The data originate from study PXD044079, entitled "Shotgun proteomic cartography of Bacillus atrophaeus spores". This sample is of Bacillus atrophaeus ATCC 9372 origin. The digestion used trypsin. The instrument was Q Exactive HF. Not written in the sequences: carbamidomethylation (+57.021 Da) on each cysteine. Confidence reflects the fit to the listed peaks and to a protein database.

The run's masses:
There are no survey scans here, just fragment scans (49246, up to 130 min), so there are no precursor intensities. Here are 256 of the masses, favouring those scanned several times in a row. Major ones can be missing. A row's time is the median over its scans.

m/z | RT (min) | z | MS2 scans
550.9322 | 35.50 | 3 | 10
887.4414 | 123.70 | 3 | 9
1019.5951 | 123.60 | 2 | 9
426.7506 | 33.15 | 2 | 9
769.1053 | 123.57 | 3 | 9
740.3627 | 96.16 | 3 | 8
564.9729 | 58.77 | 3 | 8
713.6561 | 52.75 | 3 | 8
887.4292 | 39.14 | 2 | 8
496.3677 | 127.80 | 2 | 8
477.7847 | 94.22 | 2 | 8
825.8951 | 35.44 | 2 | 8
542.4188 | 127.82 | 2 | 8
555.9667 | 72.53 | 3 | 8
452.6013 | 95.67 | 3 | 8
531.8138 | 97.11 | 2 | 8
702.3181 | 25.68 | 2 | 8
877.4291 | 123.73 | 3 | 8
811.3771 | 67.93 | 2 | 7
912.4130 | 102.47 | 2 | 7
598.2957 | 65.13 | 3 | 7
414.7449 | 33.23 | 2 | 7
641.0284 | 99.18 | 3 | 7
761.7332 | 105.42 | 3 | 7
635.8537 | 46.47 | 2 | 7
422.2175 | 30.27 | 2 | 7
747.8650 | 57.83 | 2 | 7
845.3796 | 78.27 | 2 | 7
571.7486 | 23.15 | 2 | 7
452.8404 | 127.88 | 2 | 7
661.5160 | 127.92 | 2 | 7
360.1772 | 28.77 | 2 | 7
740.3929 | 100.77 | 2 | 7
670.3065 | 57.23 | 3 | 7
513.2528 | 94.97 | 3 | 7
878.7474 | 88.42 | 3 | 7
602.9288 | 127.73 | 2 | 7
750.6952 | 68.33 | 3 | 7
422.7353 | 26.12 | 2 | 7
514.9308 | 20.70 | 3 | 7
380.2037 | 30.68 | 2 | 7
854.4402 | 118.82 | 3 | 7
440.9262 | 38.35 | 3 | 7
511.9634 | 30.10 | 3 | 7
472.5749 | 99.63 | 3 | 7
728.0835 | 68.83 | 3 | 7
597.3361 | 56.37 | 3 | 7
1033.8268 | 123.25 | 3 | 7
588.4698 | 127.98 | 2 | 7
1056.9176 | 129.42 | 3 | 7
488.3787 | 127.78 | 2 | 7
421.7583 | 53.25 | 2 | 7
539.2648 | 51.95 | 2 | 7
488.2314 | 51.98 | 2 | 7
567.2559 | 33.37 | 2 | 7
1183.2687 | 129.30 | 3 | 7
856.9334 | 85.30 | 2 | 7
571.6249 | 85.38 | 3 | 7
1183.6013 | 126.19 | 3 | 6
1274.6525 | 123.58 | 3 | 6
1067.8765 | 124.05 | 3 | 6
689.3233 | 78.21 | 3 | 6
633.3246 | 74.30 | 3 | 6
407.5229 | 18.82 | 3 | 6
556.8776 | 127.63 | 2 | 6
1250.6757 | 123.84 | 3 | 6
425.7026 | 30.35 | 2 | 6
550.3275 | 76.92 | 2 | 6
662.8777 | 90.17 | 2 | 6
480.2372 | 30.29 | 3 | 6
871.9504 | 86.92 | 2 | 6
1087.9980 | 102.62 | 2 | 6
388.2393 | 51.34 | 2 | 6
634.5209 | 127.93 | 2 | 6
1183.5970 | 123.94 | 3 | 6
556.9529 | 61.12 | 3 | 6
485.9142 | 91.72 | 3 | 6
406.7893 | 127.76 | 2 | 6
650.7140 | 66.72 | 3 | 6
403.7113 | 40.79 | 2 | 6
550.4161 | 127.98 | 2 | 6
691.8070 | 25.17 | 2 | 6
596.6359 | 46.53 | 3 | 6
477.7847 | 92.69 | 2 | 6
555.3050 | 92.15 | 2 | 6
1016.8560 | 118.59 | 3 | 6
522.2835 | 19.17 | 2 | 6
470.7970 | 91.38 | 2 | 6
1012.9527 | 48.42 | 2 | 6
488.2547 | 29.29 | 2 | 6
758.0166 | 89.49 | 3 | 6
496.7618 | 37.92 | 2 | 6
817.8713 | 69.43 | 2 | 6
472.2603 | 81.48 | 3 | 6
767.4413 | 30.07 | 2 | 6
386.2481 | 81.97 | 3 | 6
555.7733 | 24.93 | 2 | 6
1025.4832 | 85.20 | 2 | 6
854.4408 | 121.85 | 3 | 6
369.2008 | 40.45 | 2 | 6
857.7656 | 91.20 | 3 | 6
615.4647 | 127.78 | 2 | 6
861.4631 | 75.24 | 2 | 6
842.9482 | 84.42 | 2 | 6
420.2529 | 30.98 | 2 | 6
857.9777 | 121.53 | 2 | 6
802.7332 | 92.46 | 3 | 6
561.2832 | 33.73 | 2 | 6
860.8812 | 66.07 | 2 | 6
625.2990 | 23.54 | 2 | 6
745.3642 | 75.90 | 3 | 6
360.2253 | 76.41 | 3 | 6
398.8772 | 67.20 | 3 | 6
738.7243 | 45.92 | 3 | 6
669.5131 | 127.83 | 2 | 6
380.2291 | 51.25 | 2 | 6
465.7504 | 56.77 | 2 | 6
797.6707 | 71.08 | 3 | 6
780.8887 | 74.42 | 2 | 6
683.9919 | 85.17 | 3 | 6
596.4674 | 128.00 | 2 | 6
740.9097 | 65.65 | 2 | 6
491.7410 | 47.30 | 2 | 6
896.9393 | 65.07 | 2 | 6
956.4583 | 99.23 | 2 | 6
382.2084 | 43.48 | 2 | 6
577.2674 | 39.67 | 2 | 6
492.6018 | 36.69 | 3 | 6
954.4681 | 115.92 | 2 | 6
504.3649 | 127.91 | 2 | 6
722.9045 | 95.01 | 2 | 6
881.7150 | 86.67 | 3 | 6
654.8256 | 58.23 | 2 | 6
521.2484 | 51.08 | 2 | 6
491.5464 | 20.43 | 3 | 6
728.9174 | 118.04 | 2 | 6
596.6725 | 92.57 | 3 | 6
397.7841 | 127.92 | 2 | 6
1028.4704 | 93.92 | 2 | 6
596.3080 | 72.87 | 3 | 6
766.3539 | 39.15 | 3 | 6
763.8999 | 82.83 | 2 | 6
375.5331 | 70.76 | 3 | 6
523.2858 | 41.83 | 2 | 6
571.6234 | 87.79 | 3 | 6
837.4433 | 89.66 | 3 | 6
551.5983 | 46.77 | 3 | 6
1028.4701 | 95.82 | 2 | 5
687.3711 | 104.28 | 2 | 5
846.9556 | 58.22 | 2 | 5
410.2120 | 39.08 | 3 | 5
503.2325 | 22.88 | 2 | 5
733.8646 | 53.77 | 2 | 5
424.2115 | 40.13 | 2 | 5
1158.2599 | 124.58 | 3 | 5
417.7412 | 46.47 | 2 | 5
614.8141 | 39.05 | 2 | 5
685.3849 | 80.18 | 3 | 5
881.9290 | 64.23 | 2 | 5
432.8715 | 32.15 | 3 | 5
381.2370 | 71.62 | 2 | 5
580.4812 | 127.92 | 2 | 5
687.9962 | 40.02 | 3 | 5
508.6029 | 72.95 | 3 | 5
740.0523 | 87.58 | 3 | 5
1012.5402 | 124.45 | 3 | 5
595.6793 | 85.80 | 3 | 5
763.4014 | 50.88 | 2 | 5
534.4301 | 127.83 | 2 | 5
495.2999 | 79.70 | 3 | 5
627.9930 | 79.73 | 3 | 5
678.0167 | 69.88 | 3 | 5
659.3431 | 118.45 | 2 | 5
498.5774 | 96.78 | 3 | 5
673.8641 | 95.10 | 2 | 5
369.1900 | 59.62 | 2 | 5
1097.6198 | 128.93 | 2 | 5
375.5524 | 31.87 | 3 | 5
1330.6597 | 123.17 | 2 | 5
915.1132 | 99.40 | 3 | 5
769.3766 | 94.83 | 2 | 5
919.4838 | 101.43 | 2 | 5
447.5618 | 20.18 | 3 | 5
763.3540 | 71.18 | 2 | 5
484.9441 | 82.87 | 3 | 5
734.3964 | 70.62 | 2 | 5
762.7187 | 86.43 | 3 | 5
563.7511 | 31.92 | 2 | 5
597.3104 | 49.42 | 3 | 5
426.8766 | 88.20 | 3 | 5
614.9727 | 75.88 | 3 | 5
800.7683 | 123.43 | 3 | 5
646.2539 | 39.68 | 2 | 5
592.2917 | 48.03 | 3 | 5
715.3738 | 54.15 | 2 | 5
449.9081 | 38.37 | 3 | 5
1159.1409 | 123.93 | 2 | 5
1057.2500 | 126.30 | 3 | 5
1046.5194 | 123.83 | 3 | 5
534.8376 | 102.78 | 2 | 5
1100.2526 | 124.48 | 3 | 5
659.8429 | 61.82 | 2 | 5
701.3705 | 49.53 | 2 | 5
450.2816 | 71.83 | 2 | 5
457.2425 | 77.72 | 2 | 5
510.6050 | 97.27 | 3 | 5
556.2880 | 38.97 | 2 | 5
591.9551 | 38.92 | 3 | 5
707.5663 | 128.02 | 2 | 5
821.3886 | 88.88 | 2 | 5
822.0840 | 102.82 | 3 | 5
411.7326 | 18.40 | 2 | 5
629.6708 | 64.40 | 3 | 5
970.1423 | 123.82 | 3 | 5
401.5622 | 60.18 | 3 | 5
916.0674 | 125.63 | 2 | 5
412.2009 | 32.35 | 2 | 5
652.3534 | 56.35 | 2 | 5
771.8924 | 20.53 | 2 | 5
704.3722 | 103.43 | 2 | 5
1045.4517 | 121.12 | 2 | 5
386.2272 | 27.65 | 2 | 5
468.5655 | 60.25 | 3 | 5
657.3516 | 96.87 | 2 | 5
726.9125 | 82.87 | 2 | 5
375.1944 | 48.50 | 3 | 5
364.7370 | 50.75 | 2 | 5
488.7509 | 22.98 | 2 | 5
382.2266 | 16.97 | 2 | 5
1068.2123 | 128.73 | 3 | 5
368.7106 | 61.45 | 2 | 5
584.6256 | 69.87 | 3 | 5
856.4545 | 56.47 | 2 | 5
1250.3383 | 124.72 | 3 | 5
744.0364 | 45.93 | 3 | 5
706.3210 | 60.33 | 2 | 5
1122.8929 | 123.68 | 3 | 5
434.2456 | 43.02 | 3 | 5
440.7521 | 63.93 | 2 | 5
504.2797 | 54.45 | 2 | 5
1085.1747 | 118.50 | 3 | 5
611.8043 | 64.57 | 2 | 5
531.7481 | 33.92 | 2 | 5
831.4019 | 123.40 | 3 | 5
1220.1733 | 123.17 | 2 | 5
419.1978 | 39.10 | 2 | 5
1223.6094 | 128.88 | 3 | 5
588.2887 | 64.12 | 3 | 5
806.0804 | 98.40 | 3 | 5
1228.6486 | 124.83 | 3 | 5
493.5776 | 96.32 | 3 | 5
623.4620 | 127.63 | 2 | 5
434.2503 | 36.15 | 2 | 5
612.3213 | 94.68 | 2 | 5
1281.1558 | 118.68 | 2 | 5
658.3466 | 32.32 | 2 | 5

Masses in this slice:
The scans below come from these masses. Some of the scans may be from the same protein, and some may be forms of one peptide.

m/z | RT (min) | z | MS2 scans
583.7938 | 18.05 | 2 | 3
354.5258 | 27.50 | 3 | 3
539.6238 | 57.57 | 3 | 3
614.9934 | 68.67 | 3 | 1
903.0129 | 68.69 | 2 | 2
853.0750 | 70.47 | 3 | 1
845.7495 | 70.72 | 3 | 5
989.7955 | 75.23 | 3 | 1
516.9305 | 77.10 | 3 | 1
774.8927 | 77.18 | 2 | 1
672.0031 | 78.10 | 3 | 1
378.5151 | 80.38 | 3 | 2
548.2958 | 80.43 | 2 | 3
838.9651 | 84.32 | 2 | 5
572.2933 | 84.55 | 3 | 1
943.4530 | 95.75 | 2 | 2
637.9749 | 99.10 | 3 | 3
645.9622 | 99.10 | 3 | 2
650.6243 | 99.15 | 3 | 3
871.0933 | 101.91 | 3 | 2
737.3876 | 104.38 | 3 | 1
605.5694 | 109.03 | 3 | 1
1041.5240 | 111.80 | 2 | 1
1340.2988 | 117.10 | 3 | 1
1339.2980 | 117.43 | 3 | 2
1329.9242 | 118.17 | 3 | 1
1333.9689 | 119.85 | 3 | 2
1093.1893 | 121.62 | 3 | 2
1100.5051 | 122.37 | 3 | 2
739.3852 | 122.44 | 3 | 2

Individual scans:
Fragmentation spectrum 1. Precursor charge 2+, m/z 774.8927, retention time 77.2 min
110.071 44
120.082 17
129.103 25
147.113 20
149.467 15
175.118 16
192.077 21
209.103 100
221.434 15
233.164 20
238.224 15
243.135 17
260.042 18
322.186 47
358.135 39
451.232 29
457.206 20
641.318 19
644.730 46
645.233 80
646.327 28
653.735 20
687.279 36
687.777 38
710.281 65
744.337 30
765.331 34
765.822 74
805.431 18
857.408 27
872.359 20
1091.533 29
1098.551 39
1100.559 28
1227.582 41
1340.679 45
Assignments:
mz,ion
110.071,immonium H
175.118,y1
209.103,b2
322.186,b3
451.232,b4
744.337,y5
857.408,y6
1098.551,y8
1227.582,y9
1340.679,y10
Assignment: AHLELQLYEYNR (confident)

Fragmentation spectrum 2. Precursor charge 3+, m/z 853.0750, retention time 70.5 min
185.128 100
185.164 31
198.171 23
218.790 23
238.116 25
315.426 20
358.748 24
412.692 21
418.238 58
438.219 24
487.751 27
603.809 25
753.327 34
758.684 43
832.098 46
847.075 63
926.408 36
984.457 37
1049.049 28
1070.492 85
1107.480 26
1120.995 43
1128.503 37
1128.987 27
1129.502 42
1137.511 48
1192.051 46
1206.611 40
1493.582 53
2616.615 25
Assignments:
mz,ion
185.128,b2
418.238,y3
487.751,y8++
847.075,precursor-H2O+++
984.457,b19++
1070.492,b21++
1128.503,y21-H2O++
1128.987,y21-NH3++
1137.511,y21++
1192.051,b23++
Assignment: ALVPSGASTGEYEAVELRDGDKDR, carrying a sodium ion in place of a proton (+21.982 Da) at an undetermined site (tentative)

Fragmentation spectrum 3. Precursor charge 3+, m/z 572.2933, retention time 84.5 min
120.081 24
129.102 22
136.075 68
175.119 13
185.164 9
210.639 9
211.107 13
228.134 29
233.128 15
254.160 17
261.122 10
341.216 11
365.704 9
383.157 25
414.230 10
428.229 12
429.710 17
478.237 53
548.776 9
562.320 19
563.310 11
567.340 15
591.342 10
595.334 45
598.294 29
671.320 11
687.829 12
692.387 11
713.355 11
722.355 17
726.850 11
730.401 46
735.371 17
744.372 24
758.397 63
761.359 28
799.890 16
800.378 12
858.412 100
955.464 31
Assignments:
mz,ion
120.081,immonium F
129.102,y1-H2O
211.107,b2-NH3
228.134,b2
341.216,b3
591.342,y5
687.829,y12++
735.371,y13-H2O++
744.372,y13++
799.890,y14-NH3++
Assignment: VQLVGDDLFVTNTKK plus a calcium ion in place of two protons (+37.947 Da), site not determined (tentative)

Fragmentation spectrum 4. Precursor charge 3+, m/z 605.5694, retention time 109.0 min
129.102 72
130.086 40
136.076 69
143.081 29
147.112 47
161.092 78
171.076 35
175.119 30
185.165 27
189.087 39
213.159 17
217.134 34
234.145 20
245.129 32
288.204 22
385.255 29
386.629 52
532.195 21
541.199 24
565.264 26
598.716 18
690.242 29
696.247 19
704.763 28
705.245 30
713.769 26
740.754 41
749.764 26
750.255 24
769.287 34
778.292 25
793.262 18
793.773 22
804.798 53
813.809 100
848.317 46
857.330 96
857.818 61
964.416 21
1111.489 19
Assignments:
mz,ion
129.102,y1-H2O
130.086,y1-NH3
136.076,immonium Y
147.112,y1
161.092,a2
171.076,b2-H2O
189.087,b2
234.145,y2
565.264,y5
598.716,y9++
704.763,y11-H2O++
713.769,y11++
769.287,y12-H2O++
778.292,y12++
804.798,y13-H2O++
813.809,y13++
848.317,y14-H2O++
857.330,y14++
Assignment: TSAEMVDWYEEMASK + a calcium ion in place of two protons (+37.947 Da) (site open) (fairly confident)

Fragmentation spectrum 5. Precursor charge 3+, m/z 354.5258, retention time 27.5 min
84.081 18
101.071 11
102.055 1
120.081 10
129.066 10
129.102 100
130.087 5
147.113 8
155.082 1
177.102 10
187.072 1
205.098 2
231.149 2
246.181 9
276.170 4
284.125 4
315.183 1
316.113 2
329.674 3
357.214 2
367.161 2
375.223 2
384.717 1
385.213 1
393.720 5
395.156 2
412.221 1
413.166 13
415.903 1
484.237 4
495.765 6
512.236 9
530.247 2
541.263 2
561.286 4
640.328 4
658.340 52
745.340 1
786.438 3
Assignments:
mz,ion
84.081,immonium K-NH3
101.071,a2
102.055,immonium E
120.081,immonium F
129.066,b2
129.102,y1-H2O
130.087,y1-NH3
147.113,y1
155.082,int(PG)
177.102,int(GF-CO)
187.072,int(GE)
205.098,int(GF)
246.181,y2
276.170,int(FK)
284.125,int(PGE)
316.113,int(GEE)
329.674,y6++
357.214,y3-H2O
375.223,y3
384.717,y7-H2O++
385.213,y7-NH3++
393.720,y7++
412.221,int(KPGE)
413.166,int(PGEE)
495.765,y9++
512.236,int(PGEEV)
561.286,y5
640.328,y6-H2O
658.340,y6
786.438,y7
Assignment: AGFKPGEEVK (confident)

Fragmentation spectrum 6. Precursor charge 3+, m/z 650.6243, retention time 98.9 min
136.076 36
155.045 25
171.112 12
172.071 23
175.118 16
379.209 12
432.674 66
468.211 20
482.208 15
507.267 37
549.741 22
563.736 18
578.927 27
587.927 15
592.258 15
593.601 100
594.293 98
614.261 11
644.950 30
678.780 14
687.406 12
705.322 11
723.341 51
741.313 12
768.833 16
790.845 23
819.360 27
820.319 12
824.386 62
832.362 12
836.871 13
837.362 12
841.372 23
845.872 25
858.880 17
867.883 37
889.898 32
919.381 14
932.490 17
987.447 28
Assignments:
mz,ion
136.076,immonium Y
155.045,b2-NH3
172.071,b2
175.118,y1
379.209,y3
507.267,y5
593.601,y16+++
594.293,y6
644.950,precursor-NH3+++
705.322,y7-H2O
723.341,y7
741.313,y13++
790.845,y14++
824.386,y8
832.362,y15-H2O++
841.372,y15++
889.898,y16++
987.447,y9
Assignment: GNPTVEVEVYTESGAFGR with a calcium ion in place of two protons (+37.947 Da) (unlocalised) (fairly confident)

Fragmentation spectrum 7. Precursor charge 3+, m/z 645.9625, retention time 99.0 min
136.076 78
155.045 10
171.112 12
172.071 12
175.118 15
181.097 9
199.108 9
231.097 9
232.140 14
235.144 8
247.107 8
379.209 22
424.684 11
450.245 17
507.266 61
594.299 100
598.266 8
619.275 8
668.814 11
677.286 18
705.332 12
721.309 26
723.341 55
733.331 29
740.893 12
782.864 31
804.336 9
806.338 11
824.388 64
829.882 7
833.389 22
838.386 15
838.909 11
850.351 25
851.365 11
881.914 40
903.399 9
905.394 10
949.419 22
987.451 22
Against scan 6, this peptide measures about 13.99 Da lighter. The peaks in common include that scan's b2, y1, y3, y5, y6, y7, y8 and y9.
Assignments:
mz,ion
136.076,immonium Y
155.045,b2-NH3
171.112,int(PT-CO)
172.071,b2
175.118,y1
181.097,int(PT-H2O)
199.108,int(PT)
231.097,int(TE)
232.140,y2
379.209,y3
450.245,y4
507.266,y5
594.299,y6
705.332,y7-H2O
721.309,b7
723.341,y7
824.388,y8
850.351,b8
949.419,b9
987.451,y9
Assignment: GNPTVEVEVYTESGAFGR and an aluminium ion in place of three protons (+23.958 Da), position not fixed by the fragments (fairly confident)

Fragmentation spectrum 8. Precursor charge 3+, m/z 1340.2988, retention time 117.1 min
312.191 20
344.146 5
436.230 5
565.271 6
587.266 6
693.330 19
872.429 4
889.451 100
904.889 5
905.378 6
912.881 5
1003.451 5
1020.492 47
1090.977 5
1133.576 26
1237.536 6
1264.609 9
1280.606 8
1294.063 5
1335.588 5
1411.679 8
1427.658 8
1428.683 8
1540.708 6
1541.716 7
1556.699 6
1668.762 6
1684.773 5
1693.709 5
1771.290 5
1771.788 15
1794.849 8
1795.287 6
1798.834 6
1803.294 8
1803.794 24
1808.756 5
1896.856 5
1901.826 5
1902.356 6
Assignments:
mz,ion
312.191,b3
436.230,y3
565.271,y4
587.266,int(PMMNI)
693.330,y6
872.429,y8-NH3
889.451,y8
1003.451,b19++
1020.492,y9
1133.576,y10
1280.606,y11
1427.658,y12
1556.699,y13
1684.773,y14
1795.287,y32-NH3++
1803.794,y32++
Assignment: TLPVPMMNIVN(deam)GGEHADNNVDIQEFM(ox)IMPVGAENFR selected as M+2 (tentative) / TLPVPMMNIVNGGEHADNN(deam)VDIQEFM(ox)IMPVGAENFR selected as M+2 (doubtful) / TLPVPMMN(deam)IVNGGEHADNNVDIQEFM(ox)IMPVGAENFR selected as M+2 (doubtful) / TLPVPMMNIVNGGEHADN(deam)NVDIQEFM(ox)IMPVGAENFR selected as M+2 (doubtful)

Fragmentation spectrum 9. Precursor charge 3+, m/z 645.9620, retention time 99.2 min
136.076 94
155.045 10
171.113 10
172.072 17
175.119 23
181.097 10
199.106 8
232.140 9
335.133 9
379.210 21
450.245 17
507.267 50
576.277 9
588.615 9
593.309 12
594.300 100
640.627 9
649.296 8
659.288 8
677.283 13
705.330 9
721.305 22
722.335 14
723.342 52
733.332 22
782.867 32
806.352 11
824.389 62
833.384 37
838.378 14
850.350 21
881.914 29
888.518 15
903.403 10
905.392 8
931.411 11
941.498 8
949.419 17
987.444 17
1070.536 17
The same precursor as scan 7 and at about the same time. Recurring here: scan 7's y2, y3, y4, y5, y6, y7, y8 and y9.
Assignments:
mz,ion
136.076,immonium Y
155.045,b2-NH3
171.113,int(PT-CO)
172.072,b2
175.119,y1
181.097,int(PT-H2O)
199.106,int(PT)
232.140,y2
379.210,y3
450.245,y4
507.267,y5
594.300,y6
705.330,y7-H2O
721.305,b7
723.342,y7
824.389,y8
850.350,b8
931.411,b9-H2O
949.419,b9
987.444,y9
Assignment: GNPTVEVEVYTESGAFGR, carrying an aluminium ion in place of three protons (+23.958 Da) at an undetermined site (fairly confident)

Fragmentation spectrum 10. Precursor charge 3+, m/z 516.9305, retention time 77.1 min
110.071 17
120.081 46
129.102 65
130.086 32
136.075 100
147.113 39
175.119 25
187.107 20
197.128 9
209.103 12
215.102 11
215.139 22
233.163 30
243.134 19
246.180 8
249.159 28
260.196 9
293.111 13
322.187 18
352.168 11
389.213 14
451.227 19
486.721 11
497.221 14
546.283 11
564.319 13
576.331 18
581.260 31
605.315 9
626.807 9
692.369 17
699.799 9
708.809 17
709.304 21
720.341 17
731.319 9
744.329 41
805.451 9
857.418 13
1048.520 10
Same neutral mass as scan 1, at another charge and at about the same time. Shared peaks include that scan's b2, b3, b4, y1, y5 and y6.
Assignments:
mz,ion
110.071,immonium H
136.075,immonium Y
175.119,y1
209.103,b2
322.187,b3
451.227,b4
564.319,b5
581.260,y4
692.369,b6
744.329,y5
805.451,b7
857.418,y6
Assignment: AHLELQLYEYNR (confident)

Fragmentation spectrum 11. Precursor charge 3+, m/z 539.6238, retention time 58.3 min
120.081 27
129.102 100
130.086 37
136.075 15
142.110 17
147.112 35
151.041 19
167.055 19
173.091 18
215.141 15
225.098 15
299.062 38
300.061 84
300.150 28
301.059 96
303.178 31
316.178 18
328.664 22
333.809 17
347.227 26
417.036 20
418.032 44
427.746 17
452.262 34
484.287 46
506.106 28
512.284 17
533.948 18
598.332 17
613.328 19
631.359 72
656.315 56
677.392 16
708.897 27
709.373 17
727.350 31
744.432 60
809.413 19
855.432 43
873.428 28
Assignments:
mz,ion
120.081,immonium F
129.102,y1-H2O
130.086,y1-NH3
147.112,y1
173.091,a2
225.098,int(HS)
300.150,b5-H2O++
316.178,y5++
328.664,b6-H2O++
347.227,y3
427.746,y7-H2O++
452.262,b4-H2O
484.287,y4
533.948,precursor-NH3+++
631.359,y5
656.315,b6-H2O
708.897,y12++
727.350,b7-H2O
744.432,y6
873.428,b8
Assignment: EALRM(ox)GAQIFHSLK (fairly confident)

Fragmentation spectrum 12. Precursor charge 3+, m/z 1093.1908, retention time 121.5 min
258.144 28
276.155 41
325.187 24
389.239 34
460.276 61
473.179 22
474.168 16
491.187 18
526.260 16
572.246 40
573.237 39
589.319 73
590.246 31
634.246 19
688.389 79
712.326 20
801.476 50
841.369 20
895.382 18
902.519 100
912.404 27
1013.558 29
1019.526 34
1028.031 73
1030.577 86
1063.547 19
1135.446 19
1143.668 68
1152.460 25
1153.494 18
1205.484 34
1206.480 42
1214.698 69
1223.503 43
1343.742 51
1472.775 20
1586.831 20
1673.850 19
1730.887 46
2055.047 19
Assignments:
mz,ion
258.144,y2-H2O
276.155,y2
325.187,int(PNL)
389.239,y3
460.276,y4
473.179,b5-H2O
474.168,b5-NH3
491.187,b5
526.260,b6-CH4SO
572.246,b6-H2O
573.237,b6-NH3
589.319,y5
688.389,y6
801.476,y7
902.519,y8
1013.558,y9-NH3
1019.526,y19-NH3++
1028.031,y19++
1030.577,y9
1063.547,y20++
1135.446,b12-NH3
1143.668,y10
1152.460,b12
1205.484,b13-H2O
1206.480,b13-NH3
1214.698,y11
1223.503,b13
1343.742,y12
1472.775,y13
1586.831,y14
1673.850,y15
1730.887,y16
2055.047,y19
Assignment: GM(ox)NTAVGDEGGFAPNLGSNEEALQTIVEAIEK (confident)

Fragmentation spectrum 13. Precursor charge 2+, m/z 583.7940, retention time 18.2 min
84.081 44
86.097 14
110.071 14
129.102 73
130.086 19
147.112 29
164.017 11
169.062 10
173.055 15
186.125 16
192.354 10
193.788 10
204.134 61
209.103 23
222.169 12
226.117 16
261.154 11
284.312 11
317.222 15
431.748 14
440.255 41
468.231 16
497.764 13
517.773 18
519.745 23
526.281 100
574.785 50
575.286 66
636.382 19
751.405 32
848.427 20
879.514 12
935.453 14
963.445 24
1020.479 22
Assignments:
mz,ion
84.081,immonium K-NH3
86.097,immonium L/I
129.102,y1-H2O
130.086,y1-NH3
147.112,y1
173.055,b2
186.125,y2-H2O
204.134,y2
317.222,y3
431.748,y7-NH3++
440.255,y7++
497.764,y8++
517.773,y9-NH3++
526.281,y9++
574.785,precursor-H2O++
575.286,precursor-NH3++
636.382,y5
751.405,y6
879.514,y7
935.453,a8
963.445,b8
1020.479,b9
Assignment: DGDKDRYLGK (confident)

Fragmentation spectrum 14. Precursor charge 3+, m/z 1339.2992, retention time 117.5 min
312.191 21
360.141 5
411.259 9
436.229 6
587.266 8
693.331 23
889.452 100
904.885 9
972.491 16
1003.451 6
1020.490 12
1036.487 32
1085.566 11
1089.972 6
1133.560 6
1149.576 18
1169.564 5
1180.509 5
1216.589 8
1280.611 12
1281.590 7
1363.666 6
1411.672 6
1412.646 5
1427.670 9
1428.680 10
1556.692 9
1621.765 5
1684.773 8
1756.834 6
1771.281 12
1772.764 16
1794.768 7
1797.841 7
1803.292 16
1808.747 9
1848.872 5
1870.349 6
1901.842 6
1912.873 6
Assignments:
mz,ion
312.191,b3
360.141,int(PMM)
411.259,b4
436.229,y3
587.266,int(PMMNI)
693.331,y6
889.452,y8
972.491,y9-CH4SO
1036.487,y9
1085.566,y10-CH4SO
1149.576,y10
1280.611,y11
1427.670,y12
1428.680,y12 iso1
1684.773,y14
1797.841,y15
1803.292,y32++
1912.873,y16
Assignment: TLPVPMMNIVNGGEHADNNVDIQEFMIM(ox)PVGAENFR (leaning) / TLPVPMMNIVNGGEHADNNVDIQEFM(ox)IMPVGAENFR (doubtful)
Positional isomers that this scan does not fully resolve.

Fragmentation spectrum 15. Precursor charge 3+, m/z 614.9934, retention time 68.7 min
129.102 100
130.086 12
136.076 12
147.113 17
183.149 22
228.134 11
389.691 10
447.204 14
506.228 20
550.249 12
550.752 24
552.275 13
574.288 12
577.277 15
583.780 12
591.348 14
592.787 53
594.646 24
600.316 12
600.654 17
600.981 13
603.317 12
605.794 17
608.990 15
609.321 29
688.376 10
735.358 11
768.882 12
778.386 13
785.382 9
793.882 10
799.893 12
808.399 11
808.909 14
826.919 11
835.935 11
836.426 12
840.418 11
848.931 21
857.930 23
Assignments:
mz,ion
129.102,y1-H2O
130.086,y1-NH3
147.113,y1
389.691,b7++
447.204,b8++
577.277,b10++
591.348,y5
608.990,precursor-H2O+++
609.321,precursor-NH3+++
735.358,y13-H2O++
778.386,b7
799.893,y14-NH3++
808.399,y14++
840.418,b15-NH3++
848.931,b15++
857.930,y15++
Assignment: KVQLVGDDLFVTNTKK + a calcium ion in place of two protons (+37.947 Da) (site open) (tentative)

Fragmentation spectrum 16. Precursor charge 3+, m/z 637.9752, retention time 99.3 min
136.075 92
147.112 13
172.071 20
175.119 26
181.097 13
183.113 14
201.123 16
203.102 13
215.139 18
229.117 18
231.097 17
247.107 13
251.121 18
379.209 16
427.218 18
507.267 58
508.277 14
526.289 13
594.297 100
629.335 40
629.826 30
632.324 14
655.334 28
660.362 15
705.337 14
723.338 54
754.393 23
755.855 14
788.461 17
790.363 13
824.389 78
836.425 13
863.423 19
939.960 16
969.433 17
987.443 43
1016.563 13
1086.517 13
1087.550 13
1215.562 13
Relative to scan 9, the neutral mass is about 23.96 Da lighter. Shared peaks include scan 9's b2, y1, y3, y5, y6, y7, y8 and y9.
Assignments:
mz,ion
136.075,immonium Y
172.071,b2
175.119,y1
183.113,int(TV-H2O)
201.123,int(TV)
203.102,int(TE-CO)
229.117,int(VE)
231.097,int(TE)
379.209,y3
427.218,int(PTVE)
507.267,y5
526.289,int(PTVEV)
594.297,y6
705.337,y7-H2O
723.338,y7
824.389,y8
969.433,y9-H2O
987.443,y9
1086.517,y10
1215.562,y11
Assignment: GNPTVEVEVYTESGAFGR (confident)

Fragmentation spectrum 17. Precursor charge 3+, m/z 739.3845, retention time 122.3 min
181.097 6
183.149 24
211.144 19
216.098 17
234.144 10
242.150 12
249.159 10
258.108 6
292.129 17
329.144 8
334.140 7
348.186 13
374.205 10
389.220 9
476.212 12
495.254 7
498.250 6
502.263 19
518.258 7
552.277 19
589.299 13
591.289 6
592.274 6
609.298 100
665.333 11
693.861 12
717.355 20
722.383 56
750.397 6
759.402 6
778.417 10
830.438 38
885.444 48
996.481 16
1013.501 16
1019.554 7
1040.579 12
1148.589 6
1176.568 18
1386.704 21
Assignments:
mz,ion
183.149,int(IP-CO)
211.144,int(IP)
234.144,y2
242.150,int(LQ)
258.108,int(AAD)
292.129,int(YQ)
329.144,b4
334.140,int(ADF)
348.186,y3
374.205,int(PLY)
389.220,int(FLQ)
476.212,b5
495.254,y4
498.250,y9-H2O++
502.263,int(PLYQ)
552.277,y5
589.299,b6
591.289,y6-H2O
592.274,y6-NH3
609.298,y6
693.861,y12++
717.355,b7
722.383,y7
750.397,y13++
778.417,int(PLYQYL)
830.438,b8
885.444,y8
996.481,y9-NH3
1013.501,y9
1040.579,b10
1176.568,y10
1386.704,y12
Assignment: AAADFLQIPLYQYLGGFNSK (confident)

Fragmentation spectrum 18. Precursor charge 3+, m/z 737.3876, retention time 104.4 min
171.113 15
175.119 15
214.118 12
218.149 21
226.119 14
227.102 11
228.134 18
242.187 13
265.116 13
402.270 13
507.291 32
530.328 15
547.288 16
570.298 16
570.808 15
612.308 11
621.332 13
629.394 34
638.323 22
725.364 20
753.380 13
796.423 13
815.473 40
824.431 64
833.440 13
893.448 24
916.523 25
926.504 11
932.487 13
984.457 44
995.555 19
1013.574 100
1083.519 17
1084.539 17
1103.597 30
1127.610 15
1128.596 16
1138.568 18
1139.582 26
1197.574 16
Assignments:
mz,ion
214.118,int(VN)
218.149,y2
228.134,int(VQ)
402.270,y4
507.291,y9++
530.328,y5
612.308,int(PTWVQ)
629.394,y6
638.323,b5
725.364,b6
815.473,y7
824.431,b7
916.523,y8
984.457,b8
995.555,y9-H2O
1013.574,y9
1083.519,b9
1127.610,y10
1197.574,b10
Assignment: KYQFASVCVNPTWVQLAAK (confident)

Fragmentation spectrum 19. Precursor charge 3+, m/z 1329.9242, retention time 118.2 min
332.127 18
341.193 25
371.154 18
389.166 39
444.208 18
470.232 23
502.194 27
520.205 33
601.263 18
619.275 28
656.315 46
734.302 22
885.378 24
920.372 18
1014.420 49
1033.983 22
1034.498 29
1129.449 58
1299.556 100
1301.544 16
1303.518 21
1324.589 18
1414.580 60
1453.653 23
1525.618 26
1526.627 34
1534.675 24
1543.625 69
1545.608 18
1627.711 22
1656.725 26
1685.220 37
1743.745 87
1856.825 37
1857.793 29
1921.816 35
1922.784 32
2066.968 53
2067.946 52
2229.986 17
Assignments:
mz,ion
332.127,int(AEM)
341.193,y3
371.154,b4-H2O
389.166,b4
470.232,y4
502.194,b5-H2O
520.205,b5
601.263,b6-H2O
619.275,b6
656.315,y5
734.302,b7
885.378,y7
920.372,b8
1014.420,y8
1033.983,y18++
1129.449,y9
1299.556,y11
1414.580,y12
1525.618,b13-H2O
1526.627,y13-NH3
1534.675,y26++
1543.625,b13
1627.711,y27++
1656.725,y14
1685.220,y28++
1743.745,y15
1856.825,y16
1921.816,b16
2066.968,y18
2229.986,y19
Assignment: TSAEMVDWYEEMASKYPIISIEDGLDENDWEGHK (confident)

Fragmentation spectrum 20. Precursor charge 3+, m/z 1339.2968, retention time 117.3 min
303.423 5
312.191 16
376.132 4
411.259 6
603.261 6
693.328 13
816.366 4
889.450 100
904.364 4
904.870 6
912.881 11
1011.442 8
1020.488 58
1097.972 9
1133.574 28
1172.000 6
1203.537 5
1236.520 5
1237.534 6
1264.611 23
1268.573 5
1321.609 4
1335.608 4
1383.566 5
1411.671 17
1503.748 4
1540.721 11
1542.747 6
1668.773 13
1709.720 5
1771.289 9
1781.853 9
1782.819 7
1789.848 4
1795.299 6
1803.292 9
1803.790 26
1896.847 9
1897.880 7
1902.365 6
Assignments:
mz,ion
312.191,b3
376.132,int(PMM(ox))
411.259,b4
603.261,int(PMM(ox)NI)
693.328,y6
889.450,y8
1020.488,y9
1133.574,y10
1264.611,y11
1411.671,y12
1540.721,y13
1668.773,y14
1781.853,y15
1803.292,y32++
1803.790,y32++ iso1
Assignment: TLPVPMM(ox)NIVNGGEHADNNVDIQEFMIMPVGAENFR (tentative) / TLPVPM(ox)MNIVNGGEHADNNVDIQEFMIMPVGAENFR (tentative)
Positional isomers that this scan does not fully resolve.

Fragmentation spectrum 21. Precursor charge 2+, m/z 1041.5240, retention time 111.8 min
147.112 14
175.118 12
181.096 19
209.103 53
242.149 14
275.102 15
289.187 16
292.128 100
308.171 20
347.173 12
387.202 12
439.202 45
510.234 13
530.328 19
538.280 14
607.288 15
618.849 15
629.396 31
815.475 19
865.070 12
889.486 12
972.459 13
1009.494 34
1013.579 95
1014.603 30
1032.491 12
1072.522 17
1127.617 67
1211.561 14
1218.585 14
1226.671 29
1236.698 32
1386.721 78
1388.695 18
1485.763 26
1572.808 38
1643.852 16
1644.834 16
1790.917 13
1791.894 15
Relative to scan 18, this peptide measures about 128.11 Da lighter. Shared peaks include that scan's y5, y6, y7, y9 and y10.
Assignments:
mz,ion
147.112,y1
242.149,int(QL)
275.102,b2-NH3
289.187,y3
292.128,b2
347.173,int(QFA)
387.202,int(TWV)
439.202,b3
510.234,b4
530.328,y5
629.396,y6
815.475,y7
1013.579,y9
1127.617,y10
1226.671,y11
1386.721,y12
1572.808,y14
1643.852,y15
1790.917,y16
Assignment: YQFASVCVNPTWVQLAAK (confident)

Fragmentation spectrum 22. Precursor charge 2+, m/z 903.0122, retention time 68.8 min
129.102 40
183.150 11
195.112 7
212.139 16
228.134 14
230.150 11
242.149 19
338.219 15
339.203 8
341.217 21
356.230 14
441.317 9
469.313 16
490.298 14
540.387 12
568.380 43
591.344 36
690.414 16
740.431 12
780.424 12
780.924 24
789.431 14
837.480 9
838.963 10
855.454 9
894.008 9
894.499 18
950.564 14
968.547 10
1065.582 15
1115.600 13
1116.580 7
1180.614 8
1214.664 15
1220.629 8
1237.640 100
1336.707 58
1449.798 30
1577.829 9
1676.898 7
Assignments:
mz,ion
129.102,y1-H2O
212.139,int(TK-H2O)
228.134,int(VQ)
230.150,int(TK)
242.149,int(QL)
338.219,b3-H2O
339.203,b3-NH3
341.217,int(VQL)
356.230,b3
441.317,a4
469.313,b4
490.298,y4
540.387,a5
568.380,b5
591.344,y5
690.414,y6
740.431,b7
780.424,y14-H2O++
780.924,y14-NH3++
789.431,y14++
837.480,y7
838.963,y15++
855.454,b8
894.008,precursor-H2O++
894.499,precursor-NH3++
950.564,y8
968.547,b9
1065.582,y9
1115.600,b10
1180.614,y10
1214.664,b11
1220.629,y11-NH3
1237.640,y11
1336.707,y12
1449.798,y13
1577.829,y14
1676.898,y15
Assignment: KVQLVGDDLFVTNTKK (confident)

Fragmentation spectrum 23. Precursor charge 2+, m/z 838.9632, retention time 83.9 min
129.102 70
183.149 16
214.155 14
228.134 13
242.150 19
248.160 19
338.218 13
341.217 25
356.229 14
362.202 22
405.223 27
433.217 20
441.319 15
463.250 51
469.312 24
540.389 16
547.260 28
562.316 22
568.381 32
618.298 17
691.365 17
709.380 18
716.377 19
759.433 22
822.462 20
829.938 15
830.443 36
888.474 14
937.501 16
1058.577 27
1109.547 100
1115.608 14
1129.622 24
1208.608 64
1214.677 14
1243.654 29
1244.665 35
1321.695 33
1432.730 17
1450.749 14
Against scan 22, the neutral mass is about 128.10 Da lighter. Shared peaks include that scan's b3, b4, b5, b10 and b11. Moved by the same mass: scan 22's y4 to 362.202 (y3 here), y5 to 463.250 (y4 here), y6 to 562.316 (y5 here), y7 to 709.380 (y6 here), y8 to 822.462 (y7 here).
Assignments:
mz,ion
129.102,y1-H2O
214.155,int(QL-CO)
228.134,int(VQ)
242.150,int(QL)
248.160,y2
338.218,b3-H2O
341.217,int(VQL)
356.229,b3
362.202,y3
441.319,a4
463.250,y4
469.312,b4
540.389,a5
562.316,y5
568.381,b5
709.380,y6
716.377,y13-H2O++
822.462,y7
830.443,precursor-NH3++
937.501,y8
1109.547,y10
1115.608,b10
1208.608,y11
1214.677,b11
1321.695,y12
1432.730,y13-NH3
Assignment: KVQLVGDDLFVTNTK (confident)

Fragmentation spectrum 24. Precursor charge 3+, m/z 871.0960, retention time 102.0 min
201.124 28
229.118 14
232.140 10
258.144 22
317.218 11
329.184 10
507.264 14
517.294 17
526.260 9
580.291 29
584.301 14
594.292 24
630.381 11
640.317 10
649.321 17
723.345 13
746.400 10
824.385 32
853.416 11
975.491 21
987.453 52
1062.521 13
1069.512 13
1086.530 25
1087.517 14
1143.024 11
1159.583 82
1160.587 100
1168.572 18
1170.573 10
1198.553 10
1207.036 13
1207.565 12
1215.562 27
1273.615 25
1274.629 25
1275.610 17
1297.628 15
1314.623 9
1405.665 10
Against scan 16, this peptide measures about 699.36 Da heavier. Recurring here: that scan's y5, y6, y7, y8, y9, y10 and y11.
Assignments:
mz,ion
201.124,a2
229.118,b2
232.140,y2
507.264,y5
526.260,b5-H2O
594.292,y6
640.317,b12-H2O++
649.321,b12++
723.345,y7
824.385,y8
853.416,b8-H2O
987.453,y9
1069.512,b10
1086.530,y10
1198.553,y11-NH3
1215.562,y11
1297.628,b12
1314.623,y12
Assignment: EVLDSRGNPTVEVEVYTESGAFGR (fairly confident)

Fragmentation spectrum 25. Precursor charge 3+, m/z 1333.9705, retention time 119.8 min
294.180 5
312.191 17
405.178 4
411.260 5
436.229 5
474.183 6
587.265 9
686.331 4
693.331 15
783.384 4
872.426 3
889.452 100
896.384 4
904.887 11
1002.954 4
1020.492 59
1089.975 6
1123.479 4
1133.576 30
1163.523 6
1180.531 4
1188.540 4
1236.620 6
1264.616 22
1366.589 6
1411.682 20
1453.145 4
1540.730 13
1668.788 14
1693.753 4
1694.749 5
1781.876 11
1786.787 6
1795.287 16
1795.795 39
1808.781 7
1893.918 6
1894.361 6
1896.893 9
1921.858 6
Assignments:
mz,ion
294.180,b3-H2O
312.191,b3
405.178,int(QEF)
411.260,b4
436.229,y3
474.183,int(PMMN)
587.265,int(PMMNI)
686.331,int(PMMNIV)
693.331,y6
872.426,y8-NH3
889.452,y8
1020.492,y9
1133.576,y10
1264.616,y11
1411.682,y12
1540.730,y13
1668.788,y14
1781.876,y15
1896.893,y16
Assignment: TLPVPMMNIVNGGEHADNNVDIQEFMIMPVGAENFR (fairly confident)

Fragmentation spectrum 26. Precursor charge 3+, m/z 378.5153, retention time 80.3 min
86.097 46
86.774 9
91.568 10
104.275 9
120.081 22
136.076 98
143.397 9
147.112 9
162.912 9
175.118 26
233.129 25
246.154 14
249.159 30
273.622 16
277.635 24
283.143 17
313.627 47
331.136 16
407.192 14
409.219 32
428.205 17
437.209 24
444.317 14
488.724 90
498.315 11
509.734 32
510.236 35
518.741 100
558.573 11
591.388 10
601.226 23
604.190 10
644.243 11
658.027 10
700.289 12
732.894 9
Assignments:
mz,ion
86.097,immonium L/I
136.076,immonium Y
175.118,y1
233.129,a2
246.154,y2
331.136,y5++
409.219,y3
428.205,y7-H2O++
437.209,y7++
509.734,y8-H2O++
510.236,y8-H2O++ iso1
518.741,y8++
Assignment: PYIVDVYAR with a calcium ion in place of two protons (+37.947 Da) (unlocalised) (fairly confident)

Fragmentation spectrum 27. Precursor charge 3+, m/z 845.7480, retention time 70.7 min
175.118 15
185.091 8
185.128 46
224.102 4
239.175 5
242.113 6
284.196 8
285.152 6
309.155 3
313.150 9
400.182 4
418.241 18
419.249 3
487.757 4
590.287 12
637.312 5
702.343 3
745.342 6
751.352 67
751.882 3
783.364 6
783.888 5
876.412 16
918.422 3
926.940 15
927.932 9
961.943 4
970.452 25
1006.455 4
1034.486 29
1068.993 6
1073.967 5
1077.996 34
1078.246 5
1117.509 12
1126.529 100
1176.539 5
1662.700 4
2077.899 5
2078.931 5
Assignments:
mz,ion
175.118,y1
185.091,int(PS)
185.128,b2
224.102,int(PSG-H2O)
242.113,int(PSG)
284.196,b3
313.150,int(PSGA)
400.182,int(PSGAS)
418.241,y3
487.757,y8++
590.287,y5
751.352,y21+++
876.412,y15++
918.422,y16-NH3++
926.940,y16++
961.943,y17-NH3++
970.452,y17++
1034.486,y19++
1068.993,y20-H2O++
1077.996,y20++
1117.509,y21-H2O++
1126.529,y21++
Assignment: ALVPSGASTGEYEAVELRDGDKDR (fairly confident)

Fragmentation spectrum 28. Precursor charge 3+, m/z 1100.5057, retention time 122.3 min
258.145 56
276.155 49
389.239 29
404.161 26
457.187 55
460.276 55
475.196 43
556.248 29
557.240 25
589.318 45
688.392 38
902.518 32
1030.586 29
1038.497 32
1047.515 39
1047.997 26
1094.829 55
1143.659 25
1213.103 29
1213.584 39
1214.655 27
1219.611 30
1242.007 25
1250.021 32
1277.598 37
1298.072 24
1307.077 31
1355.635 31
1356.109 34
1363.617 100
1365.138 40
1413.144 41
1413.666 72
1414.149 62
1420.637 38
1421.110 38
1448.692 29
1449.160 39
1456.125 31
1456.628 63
Assignments:
mz,ion
258.145,y2-H2O
276.155,y2
389.239,y3
404.161,b4
457.187,b5-H2O
460.276,y4
475.196,b5
556.248,b6-H2O
557.240,b6-NH3
589.318,y5
688.392,y6
902.518,y8
1030.586,y9
1094.829,precursor-NH3+++
1143.659,y10
1277.598,y24++
1363.617,y26++
1413.144,y27++
1448.692,y28++
Assignment: GMNTAVGDEGGFAPNLGSNEEALQTIVEAIEK, carrying a calcium ion in place of two protons (+37.947 Da) at an undetermined site (tentative)

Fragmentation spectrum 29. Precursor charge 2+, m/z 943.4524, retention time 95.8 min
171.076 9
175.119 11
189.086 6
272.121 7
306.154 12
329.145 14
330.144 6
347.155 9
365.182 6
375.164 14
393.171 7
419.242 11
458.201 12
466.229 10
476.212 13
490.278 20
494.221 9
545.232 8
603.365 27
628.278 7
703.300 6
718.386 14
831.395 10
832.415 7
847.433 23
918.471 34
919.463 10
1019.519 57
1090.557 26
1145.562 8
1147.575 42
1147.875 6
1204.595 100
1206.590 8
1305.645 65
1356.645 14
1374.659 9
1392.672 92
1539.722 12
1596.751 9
Assignments:
mz,ion
171.076,b2-H2O
175.119,y1
189.086,b2
272.121,b3-H2O
306.154,y2
329.145,b4-H2O
347.155,b4
419.242,y3
466.229,a5
476.212,b5-H2O
490.278,y4
494.221,b5
603.365,y5
718.386,y6
847.433,y7
918.471,y8
1019.519,y9
1090.557,y10
1147.575,y11
1204.595,y12
1305.645,y13
1374.659,y14-H2O
1392.672,y14
1539.722,y15
1596.751,y16
Assignment: TSTGFSTGGATAEDIALMR (confident)

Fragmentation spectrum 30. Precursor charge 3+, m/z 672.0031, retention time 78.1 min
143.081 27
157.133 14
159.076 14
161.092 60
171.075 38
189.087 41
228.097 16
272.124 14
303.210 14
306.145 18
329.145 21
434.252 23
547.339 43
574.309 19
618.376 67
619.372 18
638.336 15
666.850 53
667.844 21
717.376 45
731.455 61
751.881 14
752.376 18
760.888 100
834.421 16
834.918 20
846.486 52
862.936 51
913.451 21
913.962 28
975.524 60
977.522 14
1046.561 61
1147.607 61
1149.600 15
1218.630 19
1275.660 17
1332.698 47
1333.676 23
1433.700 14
Relative to scan 29, the neutral mass is about 128.10 Da heavier. Recurring here: scan 29's b2. Moved by the same mass: that scan's y1 to 303.210 (y2 here), y2 to 434.252 (y3 here), y3 to 547.339 (y4 here), y4 to 618.376 (y5 here), y5 to 731.455 (y6 here).
Assignments:
mz,ion
159.076,int(TG)
161.092,a2
171.075,b2-H2O
189.087,b2
272.124,b3-H2O
303.210,y2
306.145,int(TGF)
329.145,b4-H2O
434.252,y3
547.339,y4
574.309,y10++
618.376,y5
638.336,y12++
666.850,y13++
717.376,y14++
731.455,y6
751.881,y15-H2O++
752.376,y15-NH3++
760.888,y15++
834.421,y16++
834.918,y16++ iso1
846.486,y7
862.936,y17++
913.451,y18++
975.524,y8
1046.561,y9
1147.607,y10
1218.630,y11
1275.660,y12
1332.698,y13
Assignment: TSTGFSTGGATAEDIALMRK (confident)

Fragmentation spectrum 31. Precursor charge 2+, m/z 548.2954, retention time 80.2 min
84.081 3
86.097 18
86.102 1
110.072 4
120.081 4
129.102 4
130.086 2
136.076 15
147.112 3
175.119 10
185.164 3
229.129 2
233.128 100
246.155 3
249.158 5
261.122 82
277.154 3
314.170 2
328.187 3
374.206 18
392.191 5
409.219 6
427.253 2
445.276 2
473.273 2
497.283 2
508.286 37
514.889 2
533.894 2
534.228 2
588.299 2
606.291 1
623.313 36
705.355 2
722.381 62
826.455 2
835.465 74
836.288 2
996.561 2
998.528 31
Compared with scan 26, the neutral mass is about 37.95 Da lighter. Recurring here: that scan's y1, y2 and y3.
Assignments:
mz,ion
86.097,immonium L/I
136.076,immonium Y
175.119,y1
229.129,y2-NH3
233.128,a2
246.155,y2
249.158,int(YI-CO)
261.122,b2
277.154,int(YI)
314.170,int(VDV)
328.187,int(IVD)
374.206,b3
392.191,y3-NH3
409.219,y3
427.253,int(IVDV)
445.276,a4
473.273,b4
508.286,y4
588.299,b5
606.291,y5-NH3
623.313,y5
705.355,y6-NH3
722.381,y6
835.465,y7
998.528,y8
Assignment: PYIVDVYAR (confident)

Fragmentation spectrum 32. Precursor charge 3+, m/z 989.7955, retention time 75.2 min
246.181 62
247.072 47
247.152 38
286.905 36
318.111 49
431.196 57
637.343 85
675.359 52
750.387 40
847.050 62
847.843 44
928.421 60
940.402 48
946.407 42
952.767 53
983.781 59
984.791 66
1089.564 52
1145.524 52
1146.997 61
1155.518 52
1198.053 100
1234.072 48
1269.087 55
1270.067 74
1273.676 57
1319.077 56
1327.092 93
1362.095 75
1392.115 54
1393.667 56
Assignments:
mz,ion
246.181,y2
247.072,int(MD)
318.111,int(AMD)
431.196,b4
637.343,y12++
675.359,y7
847.843,b15++
928.421,y25+++
940.402,b17++
983.781,precursor-H2O+++
1145.524,y20-H2O++
1146.997,b20++
1198.053,y21++
1269.087,y23++
1273.676,y12
1392.115,y25++
Assignment: LAMDAASSEFYNKEDGKYHLSGEGVVK, carrying a sodium ion in place of a proton (+21.982 Da) at an undetermined site (tentative)

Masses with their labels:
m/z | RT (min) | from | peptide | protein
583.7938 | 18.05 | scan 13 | DGDKDRYLGK | eno
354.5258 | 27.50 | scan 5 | AGFKPGEEVK | eno
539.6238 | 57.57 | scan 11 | EALRM(ox)GAQIFHSLK | eno
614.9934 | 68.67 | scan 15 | KVQLVGDDLFVTNTKK with a calcium ion in place of two protons (+37.947 Da); the site is not settled (only a guess) | eno, if the peptide is right
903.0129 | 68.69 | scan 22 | KVQLVGDDLFVTNTKK | eno
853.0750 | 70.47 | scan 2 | ALVPSGASTGEYEAVELRDGDKDR + a sodium ion in place of a proton (+21.982 Da) (site open) (only a guess) | eno, if the peptide is right
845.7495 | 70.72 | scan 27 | ALVPSGASTGEYEAVELRDGDKDR | eno
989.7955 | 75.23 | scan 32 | LAMDAASSEFYNKEDGKYHLSGEGVVK with a sodium ion in place of a proton (+21.982 Da) (unlocalised) (only a guess) | eno, if the peptide is right
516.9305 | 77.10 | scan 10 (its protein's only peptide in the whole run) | AHLELQLYEYNR | Nuclease inhibitor (A0ABM5LXC5) (rests on one peptide)
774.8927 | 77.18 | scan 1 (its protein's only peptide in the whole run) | AHLELQLYEYNR | Nuclease inhibitor (A0ABM5LXC5) (rests on one peptide)
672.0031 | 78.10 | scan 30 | TSTGFSTGGATAEDIALMRK | deoC
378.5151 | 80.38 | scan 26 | PYIVDVYAR with a calcium ion in place of two protons (+37.947 Da) (unlocalised) | eno
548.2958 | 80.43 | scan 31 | PYIVDVYAR | eno
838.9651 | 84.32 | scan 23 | KVQLVGDDLFVTNTK | eno
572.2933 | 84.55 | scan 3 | VQLVGDDLFVTNTKK, carrying a calcium ion in place of two protons (+37.947 Da) at an undetermined site (only a guess) | eno, if the peptide is right
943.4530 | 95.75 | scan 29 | TSTGFSTGGATAEDIALMR | deoC
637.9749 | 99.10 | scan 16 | GNPTVEVEVYTESGAFGR | eno
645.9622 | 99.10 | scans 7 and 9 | GNPTVEVEVYTESGAFGR with an aluminium ion in place of three protons (+23.958 Da) (unlocalised) | eno
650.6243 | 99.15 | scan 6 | GNPTVEVEVYTESGAFGR + a calcium ion in place of two protons (+37.947 Da) (site open) | eno
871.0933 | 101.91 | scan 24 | EVLDSRGNPTVEVEVYTESGAFGR | eno
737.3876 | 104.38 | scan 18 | KYQFASVCVNPTWVQLAAK | deoC
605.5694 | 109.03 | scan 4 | TSAEMVDWYEEMASK, carrying a calcium ion in place of two protons (+37.947 Da) at an undetermined site | eno
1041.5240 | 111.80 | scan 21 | YQFASVCVNPTWVQLAAK | deoC
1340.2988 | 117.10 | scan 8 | TLPVPMMNIVN(deam)GGEHADNNVDIQEFM(ox)IMPVGAENFR selected as M+2 (only a guess) | eno, if the peptide is right
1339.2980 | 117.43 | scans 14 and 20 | TLPVPMMNIVNGGEHADNNVDIQEFMIM(ox)PVGAENFR (site uncertain) | eno
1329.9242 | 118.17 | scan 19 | TSAEMVDWYEEMASKYPIISIEDGLDENDWEGHK | eno
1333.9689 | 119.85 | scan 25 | TLPVPMMNIVNGGEHADNNVDIQEFMIMPVGAENFR | eno
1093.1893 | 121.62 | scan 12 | GM(ox)NTAVGDEGGFAPNLGSNEEALQTIVEAIEK | eno
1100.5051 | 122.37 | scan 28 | GMNTAVGDEGGFAPNLGSNEEALQTIVEAIEK + a calcium ion in place of two protons (+37.947 Da) (site open) (only a guess) | eno, if the peptide is right
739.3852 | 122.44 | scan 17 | AAADFLQIPLYQYLGGFNSK | eno

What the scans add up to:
- Scans 4, 5, 6, 7, 9, 11, 12, 13, 14, 16, 17, 19, 20, 22, 23, 24, 25, 26, 27 and 31: 14 peptides of Enolase (eno, A0ABN3ZFQ3). These scans cover residues 2-62, 121-190, 197-238, 266-299 and 308-323 of its 430 residues. Scans 2, 3, 8, 15, 28 and 32 may belong here too.
- Scans 18, 21, 29 and 30: 4 peptides of Deoxyribose-phosphate aldolase (deoC, A0ABM5M2S3). These scans cover residues 29-47 and 152-171 of its 222 residues.